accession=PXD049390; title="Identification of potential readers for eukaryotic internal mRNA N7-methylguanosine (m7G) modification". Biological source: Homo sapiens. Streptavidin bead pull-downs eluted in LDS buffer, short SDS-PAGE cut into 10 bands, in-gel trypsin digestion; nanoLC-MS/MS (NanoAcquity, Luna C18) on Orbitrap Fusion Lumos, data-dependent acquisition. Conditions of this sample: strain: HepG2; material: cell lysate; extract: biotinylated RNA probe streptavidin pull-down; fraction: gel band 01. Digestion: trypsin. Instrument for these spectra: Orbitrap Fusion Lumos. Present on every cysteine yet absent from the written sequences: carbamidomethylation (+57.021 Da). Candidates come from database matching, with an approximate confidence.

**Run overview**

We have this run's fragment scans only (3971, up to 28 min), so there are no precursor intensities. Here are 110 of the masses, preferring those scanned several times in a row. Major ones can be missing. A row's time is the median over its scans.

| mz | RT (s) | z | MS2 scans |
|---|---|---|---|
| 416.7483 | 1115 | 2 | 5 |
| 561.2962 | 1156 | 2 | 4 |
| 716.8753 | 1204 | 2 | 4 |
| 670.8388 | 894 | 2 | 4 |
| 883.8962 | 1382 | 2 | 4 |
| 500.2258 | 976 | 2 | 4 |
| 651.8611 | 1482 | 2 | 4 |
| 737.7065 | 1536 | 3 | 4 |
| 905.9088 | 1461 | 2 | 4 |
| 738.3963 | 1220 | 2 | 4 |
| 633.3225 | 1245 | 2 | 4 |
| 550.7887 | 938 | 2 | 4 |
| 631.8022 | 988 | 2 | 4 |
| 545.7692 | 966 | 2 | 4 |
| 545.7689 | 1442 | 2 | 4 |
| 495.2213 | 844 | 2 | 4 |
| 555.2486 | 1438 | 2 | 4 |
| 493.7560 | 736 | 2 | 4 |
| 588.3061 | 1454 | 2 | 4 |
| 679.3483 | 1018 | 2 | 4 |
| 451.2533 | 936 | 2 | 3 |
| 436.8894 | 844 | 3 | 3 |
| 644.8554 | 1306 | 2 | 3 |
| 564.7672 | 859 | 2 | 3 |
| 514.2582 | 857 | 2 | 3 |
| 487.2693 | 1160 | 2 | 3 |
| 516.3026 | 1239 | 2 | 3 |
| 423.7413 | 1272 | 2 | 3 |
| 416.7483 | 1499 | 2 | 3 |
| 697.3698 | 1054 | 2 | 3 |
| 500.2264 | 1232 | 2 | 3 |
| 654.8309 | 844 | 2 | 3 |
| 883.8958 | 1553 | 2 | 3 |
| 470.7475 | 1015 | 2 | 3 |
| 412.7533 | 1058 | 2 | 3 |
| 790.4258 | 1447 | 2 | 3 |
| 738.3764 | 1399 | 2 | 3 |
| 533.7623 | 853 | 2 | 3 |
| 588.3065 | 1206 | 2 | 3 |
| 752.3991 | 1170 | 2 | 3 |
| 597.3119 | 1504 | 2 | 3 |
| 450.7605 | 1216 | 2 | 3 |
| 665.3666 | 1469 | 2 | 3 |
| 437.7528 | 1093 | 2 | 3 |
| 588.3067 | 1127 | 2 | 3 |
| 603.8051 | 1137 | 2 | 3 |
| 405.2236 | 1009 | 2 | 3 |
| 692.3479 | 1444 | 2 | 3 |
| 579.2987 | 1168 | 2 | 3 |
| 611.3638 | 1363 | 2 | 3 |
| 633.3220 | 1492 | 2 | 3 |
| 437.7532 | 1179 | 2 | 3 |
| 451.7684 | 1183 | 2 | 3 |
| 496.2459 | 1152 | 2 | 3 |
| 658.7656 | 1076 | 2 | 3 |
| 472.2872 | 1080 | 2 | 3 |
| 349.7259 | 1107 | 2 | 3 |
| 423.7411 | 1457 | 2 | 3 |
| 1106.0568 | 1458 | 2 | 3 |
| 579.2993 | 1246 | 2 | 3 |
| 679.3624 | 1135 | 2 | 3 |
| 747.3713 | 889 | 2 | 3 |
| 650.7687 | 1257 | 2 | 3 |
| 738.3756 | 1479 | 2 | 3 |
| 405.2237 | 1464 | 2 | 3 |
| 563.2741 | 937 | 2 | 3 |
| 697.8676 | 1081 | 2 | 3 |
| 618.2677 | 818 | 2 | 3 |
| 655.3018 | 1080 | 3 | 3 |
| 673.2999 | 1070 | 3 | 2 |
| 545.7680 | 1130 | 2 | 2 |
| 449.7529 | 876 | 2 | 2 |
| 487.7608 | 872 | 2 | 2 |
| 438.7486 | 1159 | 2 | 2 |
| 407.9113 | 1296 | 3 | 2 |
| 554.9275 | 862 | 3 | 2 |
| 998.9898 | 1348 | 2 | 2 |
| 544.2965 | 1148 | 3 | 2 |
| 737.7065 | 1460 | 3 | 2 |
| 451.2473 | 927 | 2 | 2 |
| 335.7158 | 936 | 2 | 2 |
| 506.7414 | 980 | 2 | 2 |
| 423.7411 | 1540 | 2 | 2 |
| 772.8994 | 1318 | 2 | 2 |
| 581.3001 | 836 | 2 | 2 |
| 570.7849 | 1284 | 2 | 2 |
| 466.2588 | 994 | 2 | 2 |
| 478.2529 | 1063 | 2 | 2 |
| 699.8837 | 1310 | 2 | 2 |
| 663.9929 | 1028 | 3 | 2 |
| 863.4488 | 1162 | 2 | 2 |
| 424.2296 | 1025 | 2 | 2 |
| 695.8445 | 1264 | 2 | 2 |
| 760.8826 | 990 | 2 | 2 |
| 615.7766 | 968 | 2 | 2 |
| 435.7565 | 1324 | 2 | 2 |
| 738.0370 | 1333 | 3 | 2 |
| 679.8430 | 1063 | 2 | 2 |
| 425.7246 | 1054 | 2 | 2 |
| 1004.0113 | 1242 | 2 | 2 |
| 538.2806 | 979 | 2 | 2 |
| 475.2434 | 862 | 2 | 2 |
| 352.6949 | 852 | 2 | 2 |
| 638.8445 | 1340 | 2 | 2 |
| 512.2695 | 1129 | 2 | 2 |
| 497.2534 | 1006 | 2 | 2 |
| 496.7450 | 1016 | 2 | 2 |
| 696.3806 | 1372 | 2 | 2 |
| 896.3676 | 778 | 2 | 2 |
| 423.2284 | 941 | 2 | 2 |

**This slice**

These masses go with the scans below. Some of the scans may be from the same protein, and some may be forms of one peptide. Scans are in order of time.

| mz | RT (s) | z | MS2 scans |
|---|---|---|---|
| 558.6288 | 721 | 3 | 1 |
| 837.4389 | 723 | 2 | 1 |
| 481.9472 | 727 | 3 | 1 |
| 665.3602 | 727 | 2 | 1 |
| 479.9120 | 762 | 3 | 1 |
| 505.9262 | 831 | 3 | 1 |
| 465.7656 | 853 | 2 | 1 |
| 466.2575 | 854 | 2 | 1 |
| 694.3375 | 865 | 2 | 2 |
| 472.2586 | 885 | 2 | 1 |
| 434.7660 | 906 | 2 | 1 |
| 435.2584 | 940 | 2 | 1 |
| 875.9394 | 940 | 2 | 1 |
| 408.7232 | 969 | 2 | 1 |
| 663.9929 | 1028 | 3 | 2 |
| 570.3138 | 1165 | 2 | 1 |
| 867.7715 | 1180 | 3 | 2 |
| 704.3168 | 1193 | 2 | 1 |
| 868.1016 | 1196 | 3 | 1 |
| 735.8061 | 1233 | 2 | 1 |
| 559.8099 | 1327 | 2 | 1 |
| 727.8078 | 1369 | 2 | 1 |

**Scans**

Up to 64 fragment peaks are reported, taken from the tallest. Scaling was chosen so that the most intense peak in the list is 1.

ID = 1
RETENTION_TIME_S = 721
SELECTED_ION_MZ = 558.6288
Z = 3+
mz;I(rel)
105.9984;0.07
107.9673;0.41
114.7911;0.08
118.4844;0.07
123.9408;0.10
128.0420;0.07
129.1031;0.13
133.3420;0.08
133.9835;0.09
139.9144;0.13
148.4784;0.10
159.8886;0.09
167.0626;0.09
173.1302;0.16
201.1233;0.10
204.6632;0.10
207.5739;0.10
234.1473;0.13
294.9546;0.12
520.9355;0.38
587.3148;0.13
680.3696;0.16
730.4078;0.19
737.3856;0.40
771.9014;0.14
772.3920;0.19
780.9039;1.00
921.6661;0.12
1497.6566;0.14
Potential peptides:
1) ISDGKKQ[+0.9840]EGPATQVSK [80%]
Protein: Treacle protein (TCOF1, Q13428), if the peptide is right
Fragment matches: 780.90 -> y15^2; 737.39 -> y14^2; 520.94 -> y15^3; 730.41 -> y7; 772.39 -> y15-NH3^2; 173.13 -> a2; 771.90 -> y15-H2O^2; 587.31 -> y11^2; 129.10 -> y1-H2O; 234.15 -> y2; 201.12 -> b2

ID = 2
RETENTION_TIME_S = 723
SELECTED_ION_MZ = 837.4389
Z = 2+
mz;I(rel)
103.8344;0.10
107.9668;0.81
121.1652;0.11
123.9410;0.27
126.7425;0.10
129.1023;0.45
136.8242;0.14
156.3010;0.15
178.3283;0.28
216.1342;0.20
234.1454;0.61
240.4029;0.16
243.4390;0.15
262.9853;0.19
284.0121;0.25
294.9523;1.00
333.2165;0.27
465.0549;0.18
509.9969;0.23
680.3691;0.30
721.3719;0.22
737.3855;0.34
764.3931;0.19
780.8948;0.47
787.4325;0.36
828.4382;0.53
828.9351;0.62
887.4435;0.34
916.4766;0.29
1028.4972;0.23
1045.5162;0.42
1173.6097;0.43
Potential peptides:
1) ISDGKKQ[+0.9840]EGPATQVSK [99%]
Protein: Treacle protein (TCOF1, Q13428)
Fragment matches: 828.94 -> precursor-NH3^2; 234.15 -> y2; 828.44 -> precursor-H2O^2; 780.89 -> y15^2; 129.10 -> y1-H2O; 1173.61 -> y11; 1045.52 -> y10; 787.43 -> y8; 887.44 -> b8; 737.39 -> y14^2; 916.48 -> y9; 333.22 -> y3; 1028.50 -> y10-NH3; 216.13 -> y2-H2O; 764.39 -> b15^2

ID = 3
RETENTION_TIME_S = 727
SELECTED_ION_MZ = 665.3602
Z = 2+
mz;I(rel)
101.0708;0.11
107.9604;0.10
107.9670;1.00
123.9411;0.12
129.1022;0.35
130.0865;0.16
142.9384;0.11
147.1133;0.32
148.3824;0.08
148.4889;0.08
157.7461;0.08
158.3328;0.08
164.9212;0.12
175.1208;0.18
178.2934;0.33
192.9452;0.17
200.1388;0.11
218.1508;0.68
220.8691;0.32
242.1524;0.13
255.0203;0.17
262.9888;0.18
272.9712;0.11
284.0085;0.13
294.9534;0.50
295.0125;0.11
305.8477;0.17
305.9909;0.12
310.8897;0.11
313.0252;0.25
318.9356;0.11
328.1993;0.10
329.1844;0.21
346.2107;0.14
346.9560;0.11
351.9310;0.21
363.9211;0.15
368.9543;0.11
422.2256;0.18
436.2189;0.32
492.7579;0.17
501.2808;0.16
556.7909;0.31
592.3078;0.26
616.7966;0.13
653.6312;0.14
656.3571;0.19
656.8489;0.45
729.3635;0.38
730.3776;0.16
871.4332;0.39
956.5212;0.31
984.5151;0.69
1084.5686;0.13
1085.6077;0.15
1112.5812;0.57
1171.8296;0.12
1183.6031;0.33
Potential peptides:
1) RKAEEDAALQAK [80%]
Protein: Treacle protein (TCOF1, Q13428), if the peptide is right
Fragment matches: 984.52 -> b9; 218.15 -> y2; 1112.58 -> b10; 656.85 -> precursor-NH3^2; 871.43 -> b8; 729.36 -> b6; 129.10 -> y1-H2O; 1183.60 -> b11; 436.22 -> b8^2; 147.11 -> y1; 956.52 -> a9; 556.79 -> b10^2; 592.31 -> b11^2; 329.18 -> y3-NH3; 656.36 -> precursor-H2O^2; 492.76 -> b9^2; 130.09 -> y1-NH3; 346.21 -> y3; 242.15 -> internal LQ; 101.07 -> immonium Q; 200.14 -> y2-H2O; 328.20 -> y3-H2O

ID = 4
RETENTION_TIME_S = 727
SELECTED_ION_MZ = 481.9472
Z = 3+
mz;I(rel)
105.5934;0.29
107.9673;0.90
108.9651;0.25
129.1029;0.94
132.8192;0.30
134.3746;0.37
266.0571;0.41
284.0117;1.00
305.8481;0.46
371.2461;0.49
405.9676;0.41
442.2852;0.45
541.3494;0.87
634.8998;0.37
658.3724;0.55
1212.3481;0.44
Potential peptides:
1) KTNTTASAKVAPVR [90%]
Protein: Treacle protein (TCOF1, Q13428)
Fragment matches: 541.35 -> y5; 658.37 -> y13^2; 371.25 -> y3; 442.29 -> y4

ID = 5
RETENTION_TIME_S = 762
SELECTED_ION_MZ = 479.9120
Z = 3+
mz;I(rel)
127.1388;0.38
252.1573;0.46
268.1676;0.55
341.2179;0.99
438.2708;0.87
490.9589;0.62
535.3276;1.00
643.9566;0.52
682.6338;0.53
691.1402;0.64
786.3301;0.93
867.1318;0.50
Potential peptides:
1) ESSGGEKEVPPPPK [60%]
Protein: Protein SON (SON, P18583), if the peptide is right
Fragment matches: 535.33 -> y5; 341.22 -> y3; 786.33 -> b8-H2O; 438.27 -> y4; 268.17 -> y5^2

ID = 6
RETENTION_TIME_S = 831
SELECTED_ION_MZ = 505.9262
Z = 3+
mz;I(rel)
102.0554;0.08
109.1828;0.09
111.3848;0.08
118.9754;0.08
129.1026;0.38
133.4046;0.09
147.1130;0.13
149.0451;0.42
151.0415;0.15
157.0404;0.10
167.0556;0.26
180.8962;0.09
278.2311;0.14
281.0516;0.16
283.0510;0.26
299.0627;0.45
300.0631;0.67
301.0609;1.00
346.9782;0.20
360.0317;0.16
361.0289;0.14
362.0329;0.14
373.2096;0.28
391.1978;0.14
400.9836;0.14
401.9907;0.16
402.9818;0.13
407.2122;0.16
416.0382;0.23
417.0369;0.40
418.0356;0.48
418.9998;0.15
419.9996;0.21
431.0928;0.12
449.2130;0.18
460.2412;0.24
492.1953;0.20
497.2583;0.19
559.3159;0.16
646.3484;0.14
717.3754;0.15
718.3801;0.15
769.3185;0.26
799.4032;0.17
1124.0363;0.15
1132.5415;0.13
Potential peptides:
1) KLGAGEGGEASVSPEK [90%]
Protein: Treacle protein (TCOF1, Q13428)
Fragment matches: 129.10 -> y1-H2O; 373.21 -> y3; 460.24 -> y4; 799.40 -> b9; 559.32 -> y5; 717.38 -> y7; 646.35 -> y6; 391.20 -> b9-H2O^2; 147.11 -> y1; 102.06 -> immonium E

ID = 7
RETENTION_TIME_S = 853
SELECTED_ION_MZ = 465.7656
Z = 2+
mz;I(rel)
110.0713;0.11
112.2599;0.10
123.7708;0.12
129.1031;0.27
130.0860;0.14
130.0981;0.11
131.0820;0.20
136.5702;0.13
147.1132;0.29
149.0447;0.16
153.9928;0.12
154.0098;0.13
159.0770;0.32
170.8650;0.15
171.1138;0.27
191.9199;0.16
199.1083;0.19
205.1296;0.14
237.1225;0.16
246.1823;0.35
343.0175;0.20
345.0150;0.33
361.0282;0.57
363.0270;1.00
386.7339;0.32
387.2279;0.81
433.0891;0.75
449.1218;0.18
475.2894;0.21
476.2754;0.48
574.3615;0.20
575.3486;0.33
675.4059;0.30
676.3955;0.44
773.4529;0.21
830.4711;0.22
Potential peptides:
1) TGPTVTQVK [99%]
Protein: Treacle protein (TCOF1, Q13428)
Fragment matches: 246.18 -> y2; 159.08 -> b2; 386.73 -> y7^2; 675.41 -> y6; 147.11 -> y1; 129.10 -> y1-H2O; 475.29 -> y4; 131.08 -> a2; 574.36 -> y5; 130.09 -> y1-NH3

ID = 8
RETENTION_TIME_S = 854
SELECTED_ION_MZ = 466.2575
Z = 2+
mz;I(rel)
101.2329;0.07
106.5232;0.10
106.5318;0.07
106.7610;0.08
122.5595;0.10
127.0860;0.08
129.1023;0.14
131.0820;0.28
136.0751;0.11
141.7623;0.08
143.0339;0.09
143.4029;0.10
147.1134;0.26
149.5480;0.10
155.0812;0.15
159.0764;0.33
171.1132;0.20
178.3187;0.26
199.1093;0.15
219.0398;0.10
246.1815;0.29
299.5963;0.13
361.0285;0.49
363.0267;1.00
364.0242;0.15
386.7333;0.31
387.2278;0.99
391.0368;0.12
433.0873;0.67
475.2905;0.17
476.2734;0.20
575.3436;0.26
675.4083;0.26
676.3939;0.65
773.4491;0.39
Against scan 7, the neutral mass is about 0.98 Da heavier. The peaks in common include scan 7's b2, y1 and y2. Shifted by that mass, divided by the ion's charge: that scan's y4 to 476.27, y5 to 575.34, y6 to 676.39, y7^2 to 387.23.
Potential peptides:
1) TGPTVTQ[+0.9840]VK [95%]
Protein: Treacle protein (TCOF1, Q13428)
Fragment matches: 387.23 -> y7^2; 676.39 -> y6; 773.45 -> y7; 159.08 -> b2; 246.18 -> y2; 131.08 -> a2; 575.34 -> y5; 147.11 -> y1; 171.11 -> internal PT-CO; 476.27 -> y4; 155.08 -> internal GP; 199.11 -> internal PT; 129.10 -> y1-H2O; 127.09 -> internal GP-CO

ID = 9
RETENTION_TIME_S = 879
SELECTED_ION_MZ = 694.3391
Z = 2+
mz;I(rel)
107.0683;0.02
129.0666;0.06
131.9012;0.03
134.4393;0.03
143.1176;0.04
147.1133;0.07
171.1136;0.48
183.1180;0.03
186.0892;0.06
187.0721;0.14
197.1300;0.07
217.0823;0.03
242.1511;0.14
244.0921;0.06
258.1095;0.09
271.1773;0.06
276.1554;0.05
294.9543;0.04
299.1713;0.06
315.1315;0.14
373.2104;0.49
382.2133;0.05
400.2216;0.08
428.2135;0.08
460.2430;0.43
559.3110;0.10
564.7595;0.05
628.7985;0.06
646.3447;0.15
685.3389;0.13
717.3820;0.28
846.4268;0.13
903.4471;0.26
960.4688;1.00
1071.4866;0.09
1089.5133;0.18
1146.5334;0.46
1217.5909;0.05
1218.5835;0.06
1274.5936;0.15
Relative to scan 6, the neutral mass is about 128.09 Da lighter. Shared peaks include scan 6's y1, y3, y4, y5, y6 and y7.
Potential peptides:
1) LGAGEGGEASVSPEK [99%]
Protein: Treacle protein (TCOF1, Q13428)
Fragment matches: 960.47 -> y10; 373.21 -> y3; 171.11 -> b2; 1146.53 -> y12; 460.24 -> y4; 717.38 -> y7; 903.45 -> y9; 1089.51 -> y11; 646.34 -> y6; 1274.59 -> y14; 242.15 -> b3; 187.07 -> internal GE; 315.13 -> internal GAGE; 685.34 -> precursor-H2O^2; 846.43 -> y8; 559.31 -> y5; 258.11 -> internal AGE; 400.22 -> a5; 428.21 -> b5; 147.11 -> y1; 244.09 -> internal GEG; 129.07 -> internal GA; 186.09 -> internal GAG; 299.17 -> b4; 628.80 -> y14-H2O^2; 271.18 -> a4; 564.76 -> y12-H2O^2; 276.16 -> y2; 143.12 -> a2

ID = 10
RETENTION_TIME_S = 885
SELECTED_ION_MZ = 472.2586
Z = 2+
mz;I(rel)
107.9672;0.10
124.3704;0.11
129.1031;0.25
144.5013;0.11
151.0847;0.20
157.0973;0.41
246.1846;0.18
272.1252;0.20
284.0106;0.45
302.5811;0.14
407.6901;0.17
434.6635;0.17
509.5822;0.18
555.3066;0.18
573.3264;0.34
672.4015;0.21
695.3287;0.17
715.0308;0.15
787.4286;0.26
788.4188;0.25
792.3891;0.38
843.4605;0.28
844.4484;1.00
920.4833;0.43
Potential peptides:
1) VGDVTPQ[+0.9840]VK [95%]
Protein: Treacle protein (TCOF1, Q13428)
Fragment matches: 844.45 -> y8; 157.10 -> b2; 573.33 -> y5; 787.43 -> y7; 129.10 -> a2; 672.40 -> y6; 272.13 -> b3; 246.18 -> y2; 555.31 -> y5-H2O

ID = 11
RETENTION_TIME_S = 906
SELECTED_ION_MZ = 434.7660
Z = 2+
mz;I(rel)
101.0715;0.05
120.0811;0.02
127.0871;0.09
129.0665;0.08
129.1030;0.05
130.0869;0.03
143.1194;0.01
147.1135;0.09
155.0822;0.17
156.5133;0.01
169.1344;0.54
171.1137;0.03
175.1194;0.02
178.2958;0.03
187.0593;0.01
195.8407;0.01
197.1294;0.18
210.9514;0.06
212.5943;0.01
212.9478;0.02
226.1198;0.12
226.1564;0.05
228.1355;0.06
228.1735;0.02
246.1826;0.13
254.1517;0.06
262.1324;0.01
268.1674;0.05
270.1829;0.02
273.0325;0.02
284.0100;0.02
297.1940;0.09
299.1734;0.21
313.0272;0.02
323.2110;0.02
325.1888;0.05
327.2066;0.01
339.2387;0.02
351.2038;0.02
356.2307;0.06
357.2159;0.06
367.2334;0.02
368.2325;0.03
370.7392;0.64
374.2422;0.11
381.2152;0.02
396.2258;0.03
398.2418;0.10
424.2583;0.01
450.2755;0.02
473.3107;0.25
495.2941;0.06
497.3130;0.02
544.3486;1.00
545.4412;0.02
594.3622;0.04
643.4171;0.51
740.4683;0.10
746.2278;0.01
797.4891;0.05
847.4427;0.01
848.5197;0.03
Potential peptides:
1) AGPVAVQVK [99%]
Protein: Treacle protein (TCOF1, Q13428)
Fragment matches: 544.35 -> y5; 370.74 -> y7^2; 169.13 -> internal PV-CO; 643.42 -> y6; 473.31 -> y4; 299.17 -> internal AVQ; 197.13 -> internal PV; 155.08 -> internal GP; 246.18 -> y2; 226.12 -> b3; 374.24 -> y3; 740.47 -> y7; 398.24 -> internal VAVQ; 127.09 -> internal GP-CO; 297.19 -> a4; 147.11 -> y1; 129.07 -> b2; 228.14 -> internal VQ; 357.22 -> y3-NH3; 254.15 -> internal GPV; 356.23 -> y3-H2O; 495.29 -> b6; 268.17 -> internal PVA; 797.49 -> y8; 325.19 -> b4; 129.10 -> y1-H2O; 101.07 -> a2; 594.36 -> internal PVAVQV; 368.23 -> a5; 171.11 -> internal VA; 130.09 -> y1-NH3; 396.23 -> b5; 367.23 -> internal PVAV; 228.17 -> y2-H2O; 270.18 -> internal VAV; 143.12 -> internal VA-CO; 327.21 -> internal VQV

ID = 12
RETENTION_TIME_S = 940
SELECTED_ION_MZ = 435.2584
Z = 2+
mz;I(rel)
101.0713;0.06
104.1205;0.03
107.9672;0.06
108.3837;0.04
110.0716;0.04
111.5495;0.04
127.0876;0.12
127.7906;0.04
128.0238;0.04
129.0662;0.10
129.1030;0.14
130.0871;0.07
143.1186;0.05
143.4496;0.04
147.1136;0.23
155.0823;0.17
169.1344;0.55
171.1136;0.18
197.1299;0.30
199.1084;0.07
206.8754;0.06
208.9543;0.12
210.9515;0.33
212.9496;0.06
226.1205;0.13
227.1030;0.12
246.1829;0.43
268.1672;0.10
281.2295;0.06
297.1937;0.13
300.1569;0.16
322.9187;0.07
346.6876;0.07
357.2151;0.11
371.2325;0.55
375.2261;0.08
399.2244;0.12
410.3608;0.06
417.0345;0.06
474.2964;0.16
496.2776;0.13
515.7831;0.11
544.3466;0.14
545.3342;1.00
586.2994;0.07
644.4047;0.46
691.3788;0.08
Relative to scan 11, the neutral mass is about 0.98 Da heavier. Shared peaks include that scan's b2, b3, y1 and y2. Shifted by that mass, divided by the ion's charge: that scan's y3 to 375.23, y4 to 474.30, y5 to 545.33, y6 to 644.40, y7^2 to 371.23.
Potential peptides:
1) AGPVAVQ[+0.9840]VK [99%]
Protein: Treacle protein (TCOF1, Q13428)
Fragment matches: 545.33 -> y5; 371.23 -> y7^2; 169.13 -> internal PV-CO; 644.40 -> y6; 246.18 -> y2; 197.13 -> internal PV; 147.11 -> y1; 171.11 -> internal VA; 155.08 -> internal GP; 474.30 -> y4; 300.16 -> internal AVQ[+0.9840]; 129.10 -> y1-H2O; 496.28 -> internal PVAVQ[+0.9840]; 226.12 -> b3; 399.22 -> internal VAVQ[+0.9840]; 127.09 -> internal GP-CO; 357.22 -> y3-H2O; 129.07 -> b2; 268.17 -> internal PVA; 375.23 -> y3; 130.09 -> y1-NH3; 101.07 -> a2; 143.12 -> internal VA-CO

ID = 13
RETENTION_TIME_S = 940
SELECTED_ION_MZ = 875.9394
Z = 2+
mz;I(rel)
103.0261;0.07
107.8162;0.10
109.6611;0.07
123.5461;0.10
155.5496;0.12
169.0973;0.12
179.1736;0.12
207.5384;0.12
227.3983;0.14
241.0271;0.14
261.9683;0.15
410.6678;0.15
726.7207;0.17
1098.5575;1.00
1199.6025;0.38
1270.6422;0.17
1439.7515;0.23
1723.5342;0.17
Potential peptides:
1) SPAGPAATPAQAQ[+0.9840]AASTPR [30%]
2) SPAGPAATPAQ[+0.9840]AQAASTPR [25%]
Protein: Treacle protein (TCOF1, Q13428), if the peptide is right
Fragment matches (top candidate): 1098.56 -> y11; 1199.60 -> y12; 1270.64 -> y13; 169.10 -> internal PA

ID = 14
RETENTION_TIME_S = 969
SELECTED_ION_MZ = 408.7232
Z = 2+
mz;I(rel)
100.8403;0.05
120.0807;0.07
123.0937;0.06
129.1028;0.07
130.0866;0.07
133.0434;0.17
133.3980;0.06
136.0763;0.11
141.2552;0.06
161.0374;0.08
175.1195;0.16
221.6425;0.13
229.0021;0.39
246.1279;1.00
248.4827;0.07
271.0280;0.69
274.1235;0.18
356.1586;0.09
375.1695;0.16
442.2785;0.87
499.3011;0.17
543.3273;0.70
Potential peptides:
1) CLTPGIR [80%]
Protein: Treacle protein (TCOF1, Q13428), if the peptide is right
Fragment matches: 246.13 -> a2; 442.28 -> y4; 543.33 -> y5; 274.12 -> b2; 133.04 -> a1; 375.17 -> b3; 175.12 -> y1; 221.64 -> y4^2

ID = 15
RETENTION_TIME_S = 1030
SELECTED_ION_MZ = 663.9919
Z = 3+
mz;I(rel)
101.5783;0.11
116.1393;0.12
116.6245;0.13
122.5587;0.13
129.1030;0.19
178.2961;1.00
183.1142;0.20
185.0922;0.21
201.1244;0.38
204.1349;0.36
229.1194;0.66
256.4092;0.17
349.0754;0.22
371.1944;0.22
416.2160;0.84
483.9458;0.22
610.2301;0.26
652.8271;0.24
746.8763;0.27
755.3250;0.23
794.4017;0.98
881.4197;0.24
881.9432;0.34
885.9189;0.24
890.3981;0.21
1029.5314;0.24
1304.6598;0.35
Potential peptides:
1) LDSSPSVSSTLAAKDDPDGK [90%]
Protein: Treacle protein (TCOF1, Q13428)
Fragment matches: 794.40 -> y16^2; 416.22 -> y4; 229.12 -> b2; 201.12 -> a2; 204.13 -> y2; 652.83 -> y13^2; 1029.53 -> y10; 371.19 -> internal SPSV; 185.09 -> internal SP; 129.10 -> y1-H2O

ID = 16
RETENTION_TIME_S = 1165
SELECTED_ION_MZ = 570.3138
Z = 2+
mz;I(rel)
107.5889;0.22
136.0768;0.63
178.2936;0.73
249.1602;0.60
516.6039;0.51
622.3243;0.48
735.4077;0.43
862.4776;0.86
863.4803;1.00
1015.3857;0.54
Potential peptides:
1) YIQIGFDKR [90%]
Protein: Unconventional myosin-Vb (MYO5B, Q9ULV0)
Fragment matches: 863.48 -> y7; 136.08 -> immonium Y; 249.16 -> a2; 622.32 -> y5; 735.41 -> y6

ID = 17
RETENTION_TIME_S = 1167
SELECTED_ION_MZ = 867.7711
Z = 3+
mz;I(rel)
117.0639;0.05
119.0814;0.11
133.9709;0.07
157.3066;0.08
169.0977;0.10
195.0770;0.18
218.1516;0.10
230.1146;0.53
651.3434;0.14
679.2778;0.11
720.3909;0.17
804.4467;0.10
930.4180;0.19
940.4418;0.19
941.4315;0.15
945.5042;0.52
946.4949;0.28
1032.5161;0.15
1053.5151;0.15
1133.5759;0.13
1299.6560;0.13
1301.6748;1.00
Potential peptides:
1) TQPSSGVDSAVGTLPATSPQSTSVQAK [90%]
Protein: Treacle protein (TCOF1, Q13428)
Fragment matches: 1301.67 -> y13; 230.11 -> b2; 945.50 -> y9; 930.42 -> b10; 720.39 -> y7; 651.34 -> y13^2; 1133.58 -> y11; 218.15 -> y2; 169.10 -> internal PA

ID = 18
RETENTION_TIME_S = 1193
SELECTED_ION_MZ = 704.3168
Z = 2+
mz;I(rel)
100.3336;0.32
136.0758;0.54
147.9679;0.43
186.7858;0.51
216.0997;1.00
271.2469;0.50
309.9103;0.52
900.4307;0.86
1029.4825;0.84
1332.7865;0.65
Potential peptides:
1) TNYEGPYYICK [90%]
Protein: Zinc finger CCCH domain-containing protein 7A (ZC3H7A, Q8IWR0)
Fragment matches: 216.10 -> b2; 900.43 -> y7; 1029.48 -> y8; 136.08 -> immonium Y

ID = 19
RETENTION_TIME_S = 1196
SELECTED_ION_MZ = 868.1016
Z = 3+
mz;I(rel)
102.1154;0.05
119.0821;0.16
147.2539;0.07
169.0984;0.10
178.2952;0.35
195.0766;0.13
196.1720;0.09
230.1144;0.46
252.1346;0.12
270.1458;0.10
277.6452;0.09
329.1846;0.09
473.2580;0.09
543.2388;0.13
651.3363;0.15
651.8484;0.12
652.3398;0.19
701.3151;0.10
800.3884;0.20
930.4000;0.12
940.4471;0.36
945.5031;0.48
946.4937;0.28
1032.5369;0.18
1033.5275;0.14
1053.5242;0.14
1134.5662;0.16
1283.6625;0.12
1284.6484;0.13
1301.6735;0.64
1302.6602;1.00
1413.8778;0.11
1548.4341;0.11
Potential peptides:
1) TQPSSGVDSAVGTLPATSPQSTSVQAK picked at isotope +1 [55%]
Protein: Treacle protein (TCOF1, Q13428), if the peptide is right
Fragment matches: 1301.67 -> y13; 945.50 -> y9; 230.11 -> b2; 1032.54 -> y10; 651.34 -> y13^2; 1284.65 -> y13-NH3; 543.24 -> internal PSSGVD; 252.13 -> internal PAT-H2O; 1283.66 -> y13-H2O; 270.15 -> internal PAT; 473.26 -> y9^2; 329.18 -> y3-NH3

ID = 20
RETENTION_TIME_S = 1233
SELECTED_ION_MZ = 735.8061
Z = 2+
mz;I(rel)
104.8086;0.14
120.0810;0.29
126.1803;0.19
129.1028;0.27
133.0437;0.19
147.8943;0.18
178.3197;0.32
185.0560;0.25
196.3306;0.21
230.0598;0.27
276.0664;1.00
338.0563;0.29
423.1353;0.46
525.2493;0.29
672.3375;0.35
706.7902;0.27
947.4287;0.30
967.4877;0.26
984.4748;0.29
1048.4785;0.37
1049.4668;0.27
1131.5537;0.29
Potential peptides:
1) CDFTQM[+15.9949]SQYFK [90%]
Protein: DNA topoisomerase 1 (TOP1, P11387)
Fragment matches: 276.07 -> b2; 423.14 -> b3; 1048.48 -> y8; 672.34 -> y5; 947.43 -> y7; 120.08 -> immonium F; 1131.55 -> y9-CH4SO; 129.10 -> y1-H2O; 133.04 -> a1

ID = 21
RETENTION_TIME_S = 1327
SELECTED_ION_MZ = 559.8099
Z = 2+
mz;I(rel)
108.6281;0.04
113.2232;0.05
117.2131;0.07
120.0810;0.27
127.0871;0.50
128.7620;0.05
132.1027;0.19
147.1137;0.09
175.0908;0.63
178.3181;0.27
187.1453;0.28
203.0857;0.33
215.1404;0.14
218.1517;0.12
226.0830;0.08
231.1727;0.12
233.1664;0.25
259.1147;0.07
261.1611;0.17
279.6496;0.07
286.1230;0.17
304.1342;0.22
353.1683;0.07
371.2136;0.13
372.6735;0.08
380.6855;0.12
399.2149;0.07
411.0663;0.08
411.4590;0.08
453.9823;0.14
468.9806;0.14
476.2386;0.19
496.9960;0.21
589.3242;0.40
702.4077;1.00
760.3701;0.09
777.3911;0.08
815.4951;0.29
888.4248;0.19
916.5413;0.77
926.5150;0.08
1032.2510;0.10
Potential peptides:
1) AMTILLEEAK [99%]
Protein: Double-stranded RNA-specific adenosine deaminase (ADAR, P55265)
Fragment matches: 702.41 -> y6; 916.54 -> y8; 175.09 -> a2; 589.32 -> y5; 203.09 -> b2; 815.50 -> y7; 187.15 -> internal TI-CO; 304.13 -> b3; 476.24 -> y4; 286.12 -> b3-H2O; 215.14 -> internal TI; 218.15 -> y2; 147.11 -> y1

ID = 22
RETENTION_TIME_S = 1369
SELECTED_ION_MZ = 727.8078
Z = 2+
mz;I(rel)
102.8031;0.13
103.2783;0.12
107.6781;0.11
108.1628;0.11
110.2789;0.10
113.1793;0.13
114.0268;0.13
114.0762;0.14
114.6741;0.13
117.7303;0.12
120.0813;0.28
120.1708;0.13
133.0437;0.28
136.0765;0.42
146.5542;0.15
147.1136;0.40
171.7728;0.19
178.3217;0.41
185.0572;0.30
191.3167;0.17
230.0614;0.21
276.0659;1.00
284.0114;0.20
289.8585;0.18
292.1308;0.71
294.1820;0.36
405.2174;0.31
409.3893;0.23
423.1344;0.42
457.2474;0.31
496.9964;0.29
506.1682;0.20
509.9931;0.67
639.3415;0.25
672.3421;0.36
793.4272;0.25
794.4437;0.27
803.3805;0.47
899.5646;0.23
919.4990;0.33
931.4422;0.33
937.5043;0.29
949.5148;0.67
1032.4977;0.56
Compared with scan 20, this peptide measures about 16.00 Da lighter. Shared peaks include that scan's b2, b3 and y5. Shifted by that mass: that scan's y7 to 931.44, y8 to 1032.50.
Potential peptides:
1) CDFTQMSQYFK [99%]
Protein: DNA topoisomerase 1 (TOP1, P11387)
Fragment matches: 276.07 -> b2; 292.13 -> internal QY; 1032.50 -> y8; 803.38 -> y6; 136.08 -> immonium Y; 423.13 -> b3; 147.11 -> y1; 672.34 -> y5; 294.18 -> y2; 931.44 -> y7; 457.25 -> y3; 133.04 -> a1; 120.08 -> immonium F; 506.17 -> b4-H2O

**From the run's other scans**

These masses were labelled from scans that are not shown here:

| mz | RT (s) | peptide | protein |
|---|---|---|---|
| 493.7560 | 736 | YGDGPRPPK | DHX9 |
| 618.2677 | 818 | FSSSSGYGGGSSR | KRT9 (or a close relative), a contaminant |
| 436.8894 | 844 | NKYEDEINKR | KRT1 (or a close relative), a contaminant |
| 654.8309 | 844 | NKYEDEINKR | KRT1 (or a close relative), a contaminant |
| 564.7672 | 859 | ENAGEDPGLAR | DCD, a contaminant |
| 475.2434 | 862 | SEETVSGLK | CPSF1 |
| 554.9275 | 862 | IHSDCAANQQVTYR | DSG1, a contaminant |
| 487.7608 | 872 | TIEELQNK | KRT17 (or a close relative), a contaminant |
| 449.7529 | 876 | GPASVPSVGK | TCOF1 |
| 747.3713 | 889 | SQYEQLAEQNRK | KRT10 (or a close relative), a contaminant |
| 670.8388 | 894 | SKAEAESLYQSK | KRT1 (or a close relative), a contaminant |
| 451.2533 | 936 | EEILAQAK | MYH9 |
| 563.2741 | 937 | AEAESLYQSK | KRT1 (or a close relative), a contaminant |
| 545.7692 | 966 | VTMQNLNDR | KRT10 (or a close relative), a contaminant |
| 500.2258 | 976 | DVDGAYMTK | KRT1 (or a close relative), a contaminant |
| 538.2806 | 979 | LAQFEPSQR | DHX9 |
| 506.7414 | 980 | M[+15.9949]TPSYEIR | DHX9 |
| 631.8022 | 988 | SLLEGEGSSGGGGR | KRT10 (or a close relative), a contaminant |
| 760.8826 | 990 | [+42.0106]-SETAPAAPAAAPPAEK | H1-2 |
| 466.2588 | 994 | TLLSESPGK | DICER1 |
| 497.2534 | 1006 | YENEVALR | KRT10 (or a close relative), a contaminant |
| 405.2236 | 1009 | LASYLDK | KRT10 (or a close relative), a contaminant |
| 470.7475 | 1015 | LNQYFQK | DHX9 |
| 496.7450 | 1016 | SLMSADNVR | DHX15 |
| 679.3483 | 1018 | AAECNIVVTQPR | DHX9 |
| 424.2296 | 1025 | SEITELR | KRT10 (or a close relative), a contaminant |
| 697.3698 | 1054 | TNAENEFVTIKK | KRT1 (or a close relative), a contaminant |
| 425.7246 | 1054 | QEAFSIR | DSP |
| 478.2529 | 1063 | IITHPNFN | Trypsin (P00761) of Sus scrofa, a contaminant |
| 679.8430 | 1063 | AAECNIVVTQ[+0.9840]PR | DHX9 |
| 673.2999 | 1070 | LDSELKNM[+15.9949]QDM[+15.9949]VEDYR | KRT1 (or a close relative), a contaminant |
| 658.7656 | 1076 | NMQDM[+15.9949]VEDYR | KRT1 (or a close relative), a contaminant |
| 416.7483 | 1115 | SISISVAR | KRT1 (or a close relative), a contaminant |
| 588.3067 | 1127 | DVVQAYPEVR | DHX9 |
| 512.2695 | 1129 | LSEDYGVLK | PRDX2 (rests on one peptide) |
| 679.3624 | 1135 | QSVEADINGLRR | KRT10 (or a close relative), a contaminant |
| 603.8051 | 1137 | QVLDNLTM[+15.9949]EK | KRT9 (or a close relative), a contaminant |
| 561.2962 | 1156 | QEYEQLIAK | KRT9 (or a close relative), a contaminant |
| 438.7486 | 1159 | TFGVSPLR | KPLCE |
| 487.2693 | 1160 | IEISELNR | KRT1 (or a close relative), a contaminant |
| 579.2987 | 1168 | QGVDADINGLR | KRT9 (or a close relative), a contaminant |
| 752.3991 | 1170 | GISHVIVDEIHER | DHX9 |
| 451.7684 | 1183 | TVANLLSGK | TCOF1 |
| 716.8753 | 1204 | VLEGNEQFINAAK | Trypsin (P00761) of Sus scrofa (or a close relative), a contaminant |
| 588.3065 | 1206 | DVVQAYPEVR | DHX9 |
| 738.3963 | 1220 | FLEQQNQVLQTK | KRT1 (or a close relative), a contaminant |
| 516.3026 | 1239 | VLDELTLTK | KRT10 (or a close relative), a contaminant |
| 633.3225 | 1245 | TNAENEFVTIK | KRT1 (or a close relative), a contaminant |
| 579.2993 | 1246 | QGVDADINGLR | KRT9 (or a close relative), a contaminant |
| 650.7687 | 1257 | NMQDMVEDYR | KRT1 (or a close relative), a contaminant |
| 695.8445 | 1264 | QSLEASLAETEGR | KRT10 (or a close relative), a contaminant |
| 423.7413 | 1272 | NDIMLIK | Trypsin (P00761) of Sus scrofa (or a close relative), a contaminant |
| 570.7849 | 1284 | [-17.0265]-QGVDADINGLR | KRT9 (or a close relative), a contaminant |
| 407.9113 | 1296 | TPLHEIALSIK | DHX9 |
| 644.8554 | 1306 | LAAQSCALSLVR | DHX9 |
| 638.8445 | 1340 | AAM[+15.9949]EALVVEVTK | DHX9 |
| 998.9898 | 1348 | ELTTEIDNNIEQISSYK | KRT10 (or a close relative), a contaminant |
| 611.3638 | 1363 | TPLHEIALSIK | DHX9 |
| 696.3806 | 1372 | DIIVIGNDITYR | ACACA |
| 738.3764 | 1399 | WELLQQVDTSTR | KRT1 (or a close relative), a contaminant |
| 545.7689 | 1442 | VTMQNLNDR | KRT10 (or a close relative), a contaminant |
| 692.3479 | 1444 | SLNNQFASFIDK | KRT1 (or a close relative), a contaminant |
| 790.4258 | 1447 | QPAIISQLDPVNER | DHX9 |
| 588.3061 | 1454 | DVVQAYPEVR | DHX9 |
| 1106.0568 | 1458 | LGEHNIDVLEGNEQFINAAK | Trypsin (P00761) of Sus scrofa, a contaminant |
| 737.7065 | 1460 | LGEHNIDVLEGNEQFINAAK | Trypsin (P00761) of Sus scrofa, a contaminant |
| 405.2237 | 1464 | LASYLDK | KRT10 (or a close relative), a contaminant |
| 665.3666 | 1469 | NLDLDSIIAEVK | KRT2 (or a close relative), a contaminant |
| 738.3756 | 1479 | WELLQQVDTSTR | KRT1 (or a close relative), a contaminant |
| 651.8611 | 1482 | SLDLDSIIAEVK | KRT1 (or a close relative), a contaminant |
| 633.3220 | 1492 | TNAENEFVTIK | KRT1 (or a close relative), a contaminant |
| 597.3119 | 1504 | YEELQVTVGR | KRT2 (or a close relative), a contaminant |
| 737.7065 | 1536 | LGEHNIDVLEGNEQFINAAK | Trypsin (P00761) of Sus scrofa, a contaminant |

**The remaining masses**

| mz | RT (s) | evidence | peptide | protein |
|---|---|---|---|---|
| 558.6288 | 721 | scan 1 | ISDGKKQ[+0.9840]EGPATQVSK (uncertain) | TCOF1, if the peptide is right |
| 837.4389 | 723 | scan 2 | ISDGKKQ[+0.9840]EGPATQVSK | TCOF1 |
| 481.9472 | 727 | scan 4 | KTNTTASAKVAPVR | TCOF1 |
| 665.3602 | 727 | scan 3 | RKAEEDAALQAK (uncertain) | TCOF1, if the peptide is right |
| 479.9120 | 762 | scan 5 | ESSGGEKEVPPPPK (uncertain) | SON, if the peptide is right |
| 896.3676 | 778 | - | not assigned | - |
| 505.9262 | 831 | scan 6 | KLGAGEGGEASVSPEK | TCOF1 |
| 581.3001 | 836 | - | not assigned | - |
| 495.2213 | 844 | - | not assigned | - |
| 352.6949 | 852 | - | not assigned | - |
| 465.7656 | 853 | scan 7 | TGPTVTQVK | TCOF1 |
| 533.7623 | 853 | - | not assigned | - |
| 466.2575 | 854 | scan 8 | TGPTVTQ[+0.9840]VK | TCOF1 |
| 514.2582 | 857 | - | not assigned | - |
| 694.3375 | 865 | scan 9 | LGAGEGGEASVSPEK | TCOF1 |
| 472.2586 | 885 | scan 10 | VGDVTPQ[+0.9840]VK | TCOF1 |
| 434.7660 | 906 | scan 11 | AGPVAVQVK | TCOF1 |
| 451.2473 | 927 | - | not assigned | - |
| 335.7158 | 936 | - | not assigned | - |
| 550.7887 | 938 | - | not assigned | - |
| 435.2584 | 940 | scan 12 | AGPVAVQ[+0.9840]VK | TCOF1 |
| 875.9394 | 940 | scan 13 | SPAGPAATPAQAQ[+0.9840]AASTPR (only a guess) | TCOF1, if the peptide is right |
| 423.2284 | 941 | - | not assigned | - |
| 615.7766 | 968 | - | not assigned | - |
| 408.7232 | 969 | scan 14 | CLTPGIR (uncertain) | TCOF1, if the peptide is right |
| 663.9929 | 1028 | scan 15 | LDSSPSVSSTLAAKDDPDGK | TCOF1 |
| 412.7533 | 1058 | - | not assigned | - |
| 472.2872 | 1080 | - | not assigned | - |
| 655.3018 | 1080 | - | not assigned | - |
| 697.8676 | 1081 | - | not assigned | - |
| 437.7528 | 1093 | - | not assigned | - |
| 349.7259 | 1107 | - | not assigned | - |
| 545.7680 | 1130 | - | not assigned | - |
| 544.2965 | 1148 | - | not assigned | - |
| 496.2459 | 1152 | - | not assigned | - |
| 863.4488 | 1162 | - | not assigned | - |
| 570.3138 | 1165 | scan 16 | YIQIGFDKR | MYO5B |
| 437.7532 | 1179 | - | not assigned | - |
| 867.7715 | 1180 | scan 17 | TQPSSGVDSAVGTLPATSPQSTSVQAK | TCOF1 |
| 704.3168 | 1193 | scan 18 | TNYEGPYYICK | ZC3H7A |
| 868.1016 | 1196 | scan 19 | TQPSSGVDSAVGTLPATSPQSTSVQAK picked at isotope +1 (uncertain) | TCOF1, if the peptide is right |
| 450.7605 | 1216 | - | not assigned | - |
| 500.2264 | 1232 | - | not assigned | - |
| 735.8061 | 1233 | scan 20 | CDFTQM[+15.9949]SQYFK | TOP1 |
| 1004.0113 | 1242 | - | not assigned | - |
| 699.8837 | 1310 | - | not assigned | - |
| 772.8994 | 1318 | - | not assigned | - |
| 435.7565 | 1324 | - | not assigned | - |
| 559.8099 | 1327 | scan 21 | AMTILLEEAK | ADAR |
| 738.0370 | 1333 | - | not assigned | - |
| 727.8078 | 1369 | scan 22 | CDFTQMSQYFK | TOP1 |
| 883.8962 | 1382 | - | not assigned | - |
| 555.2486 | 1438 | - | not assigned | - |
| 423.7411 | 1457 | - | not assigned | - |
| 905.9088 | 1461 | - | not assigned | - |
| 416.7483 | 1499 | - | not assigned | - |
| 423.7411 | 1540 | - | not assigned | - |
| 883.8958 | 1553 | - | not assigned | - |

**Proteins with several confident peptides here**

- Scans 2, 4, 6, 7, 8, 9, 10, 11, 12, 15 and 17: 9 peptides of Treacle protein (TCOF1, Q13428). These scans cover residues 245-253, 592-600, 647-660, 747-755, 1049-1064, 1094-1120, 1225-1244 and 1366-1381 of its 1488 residues. Scans 1, 3, 13, 14 and 19 may belong here too.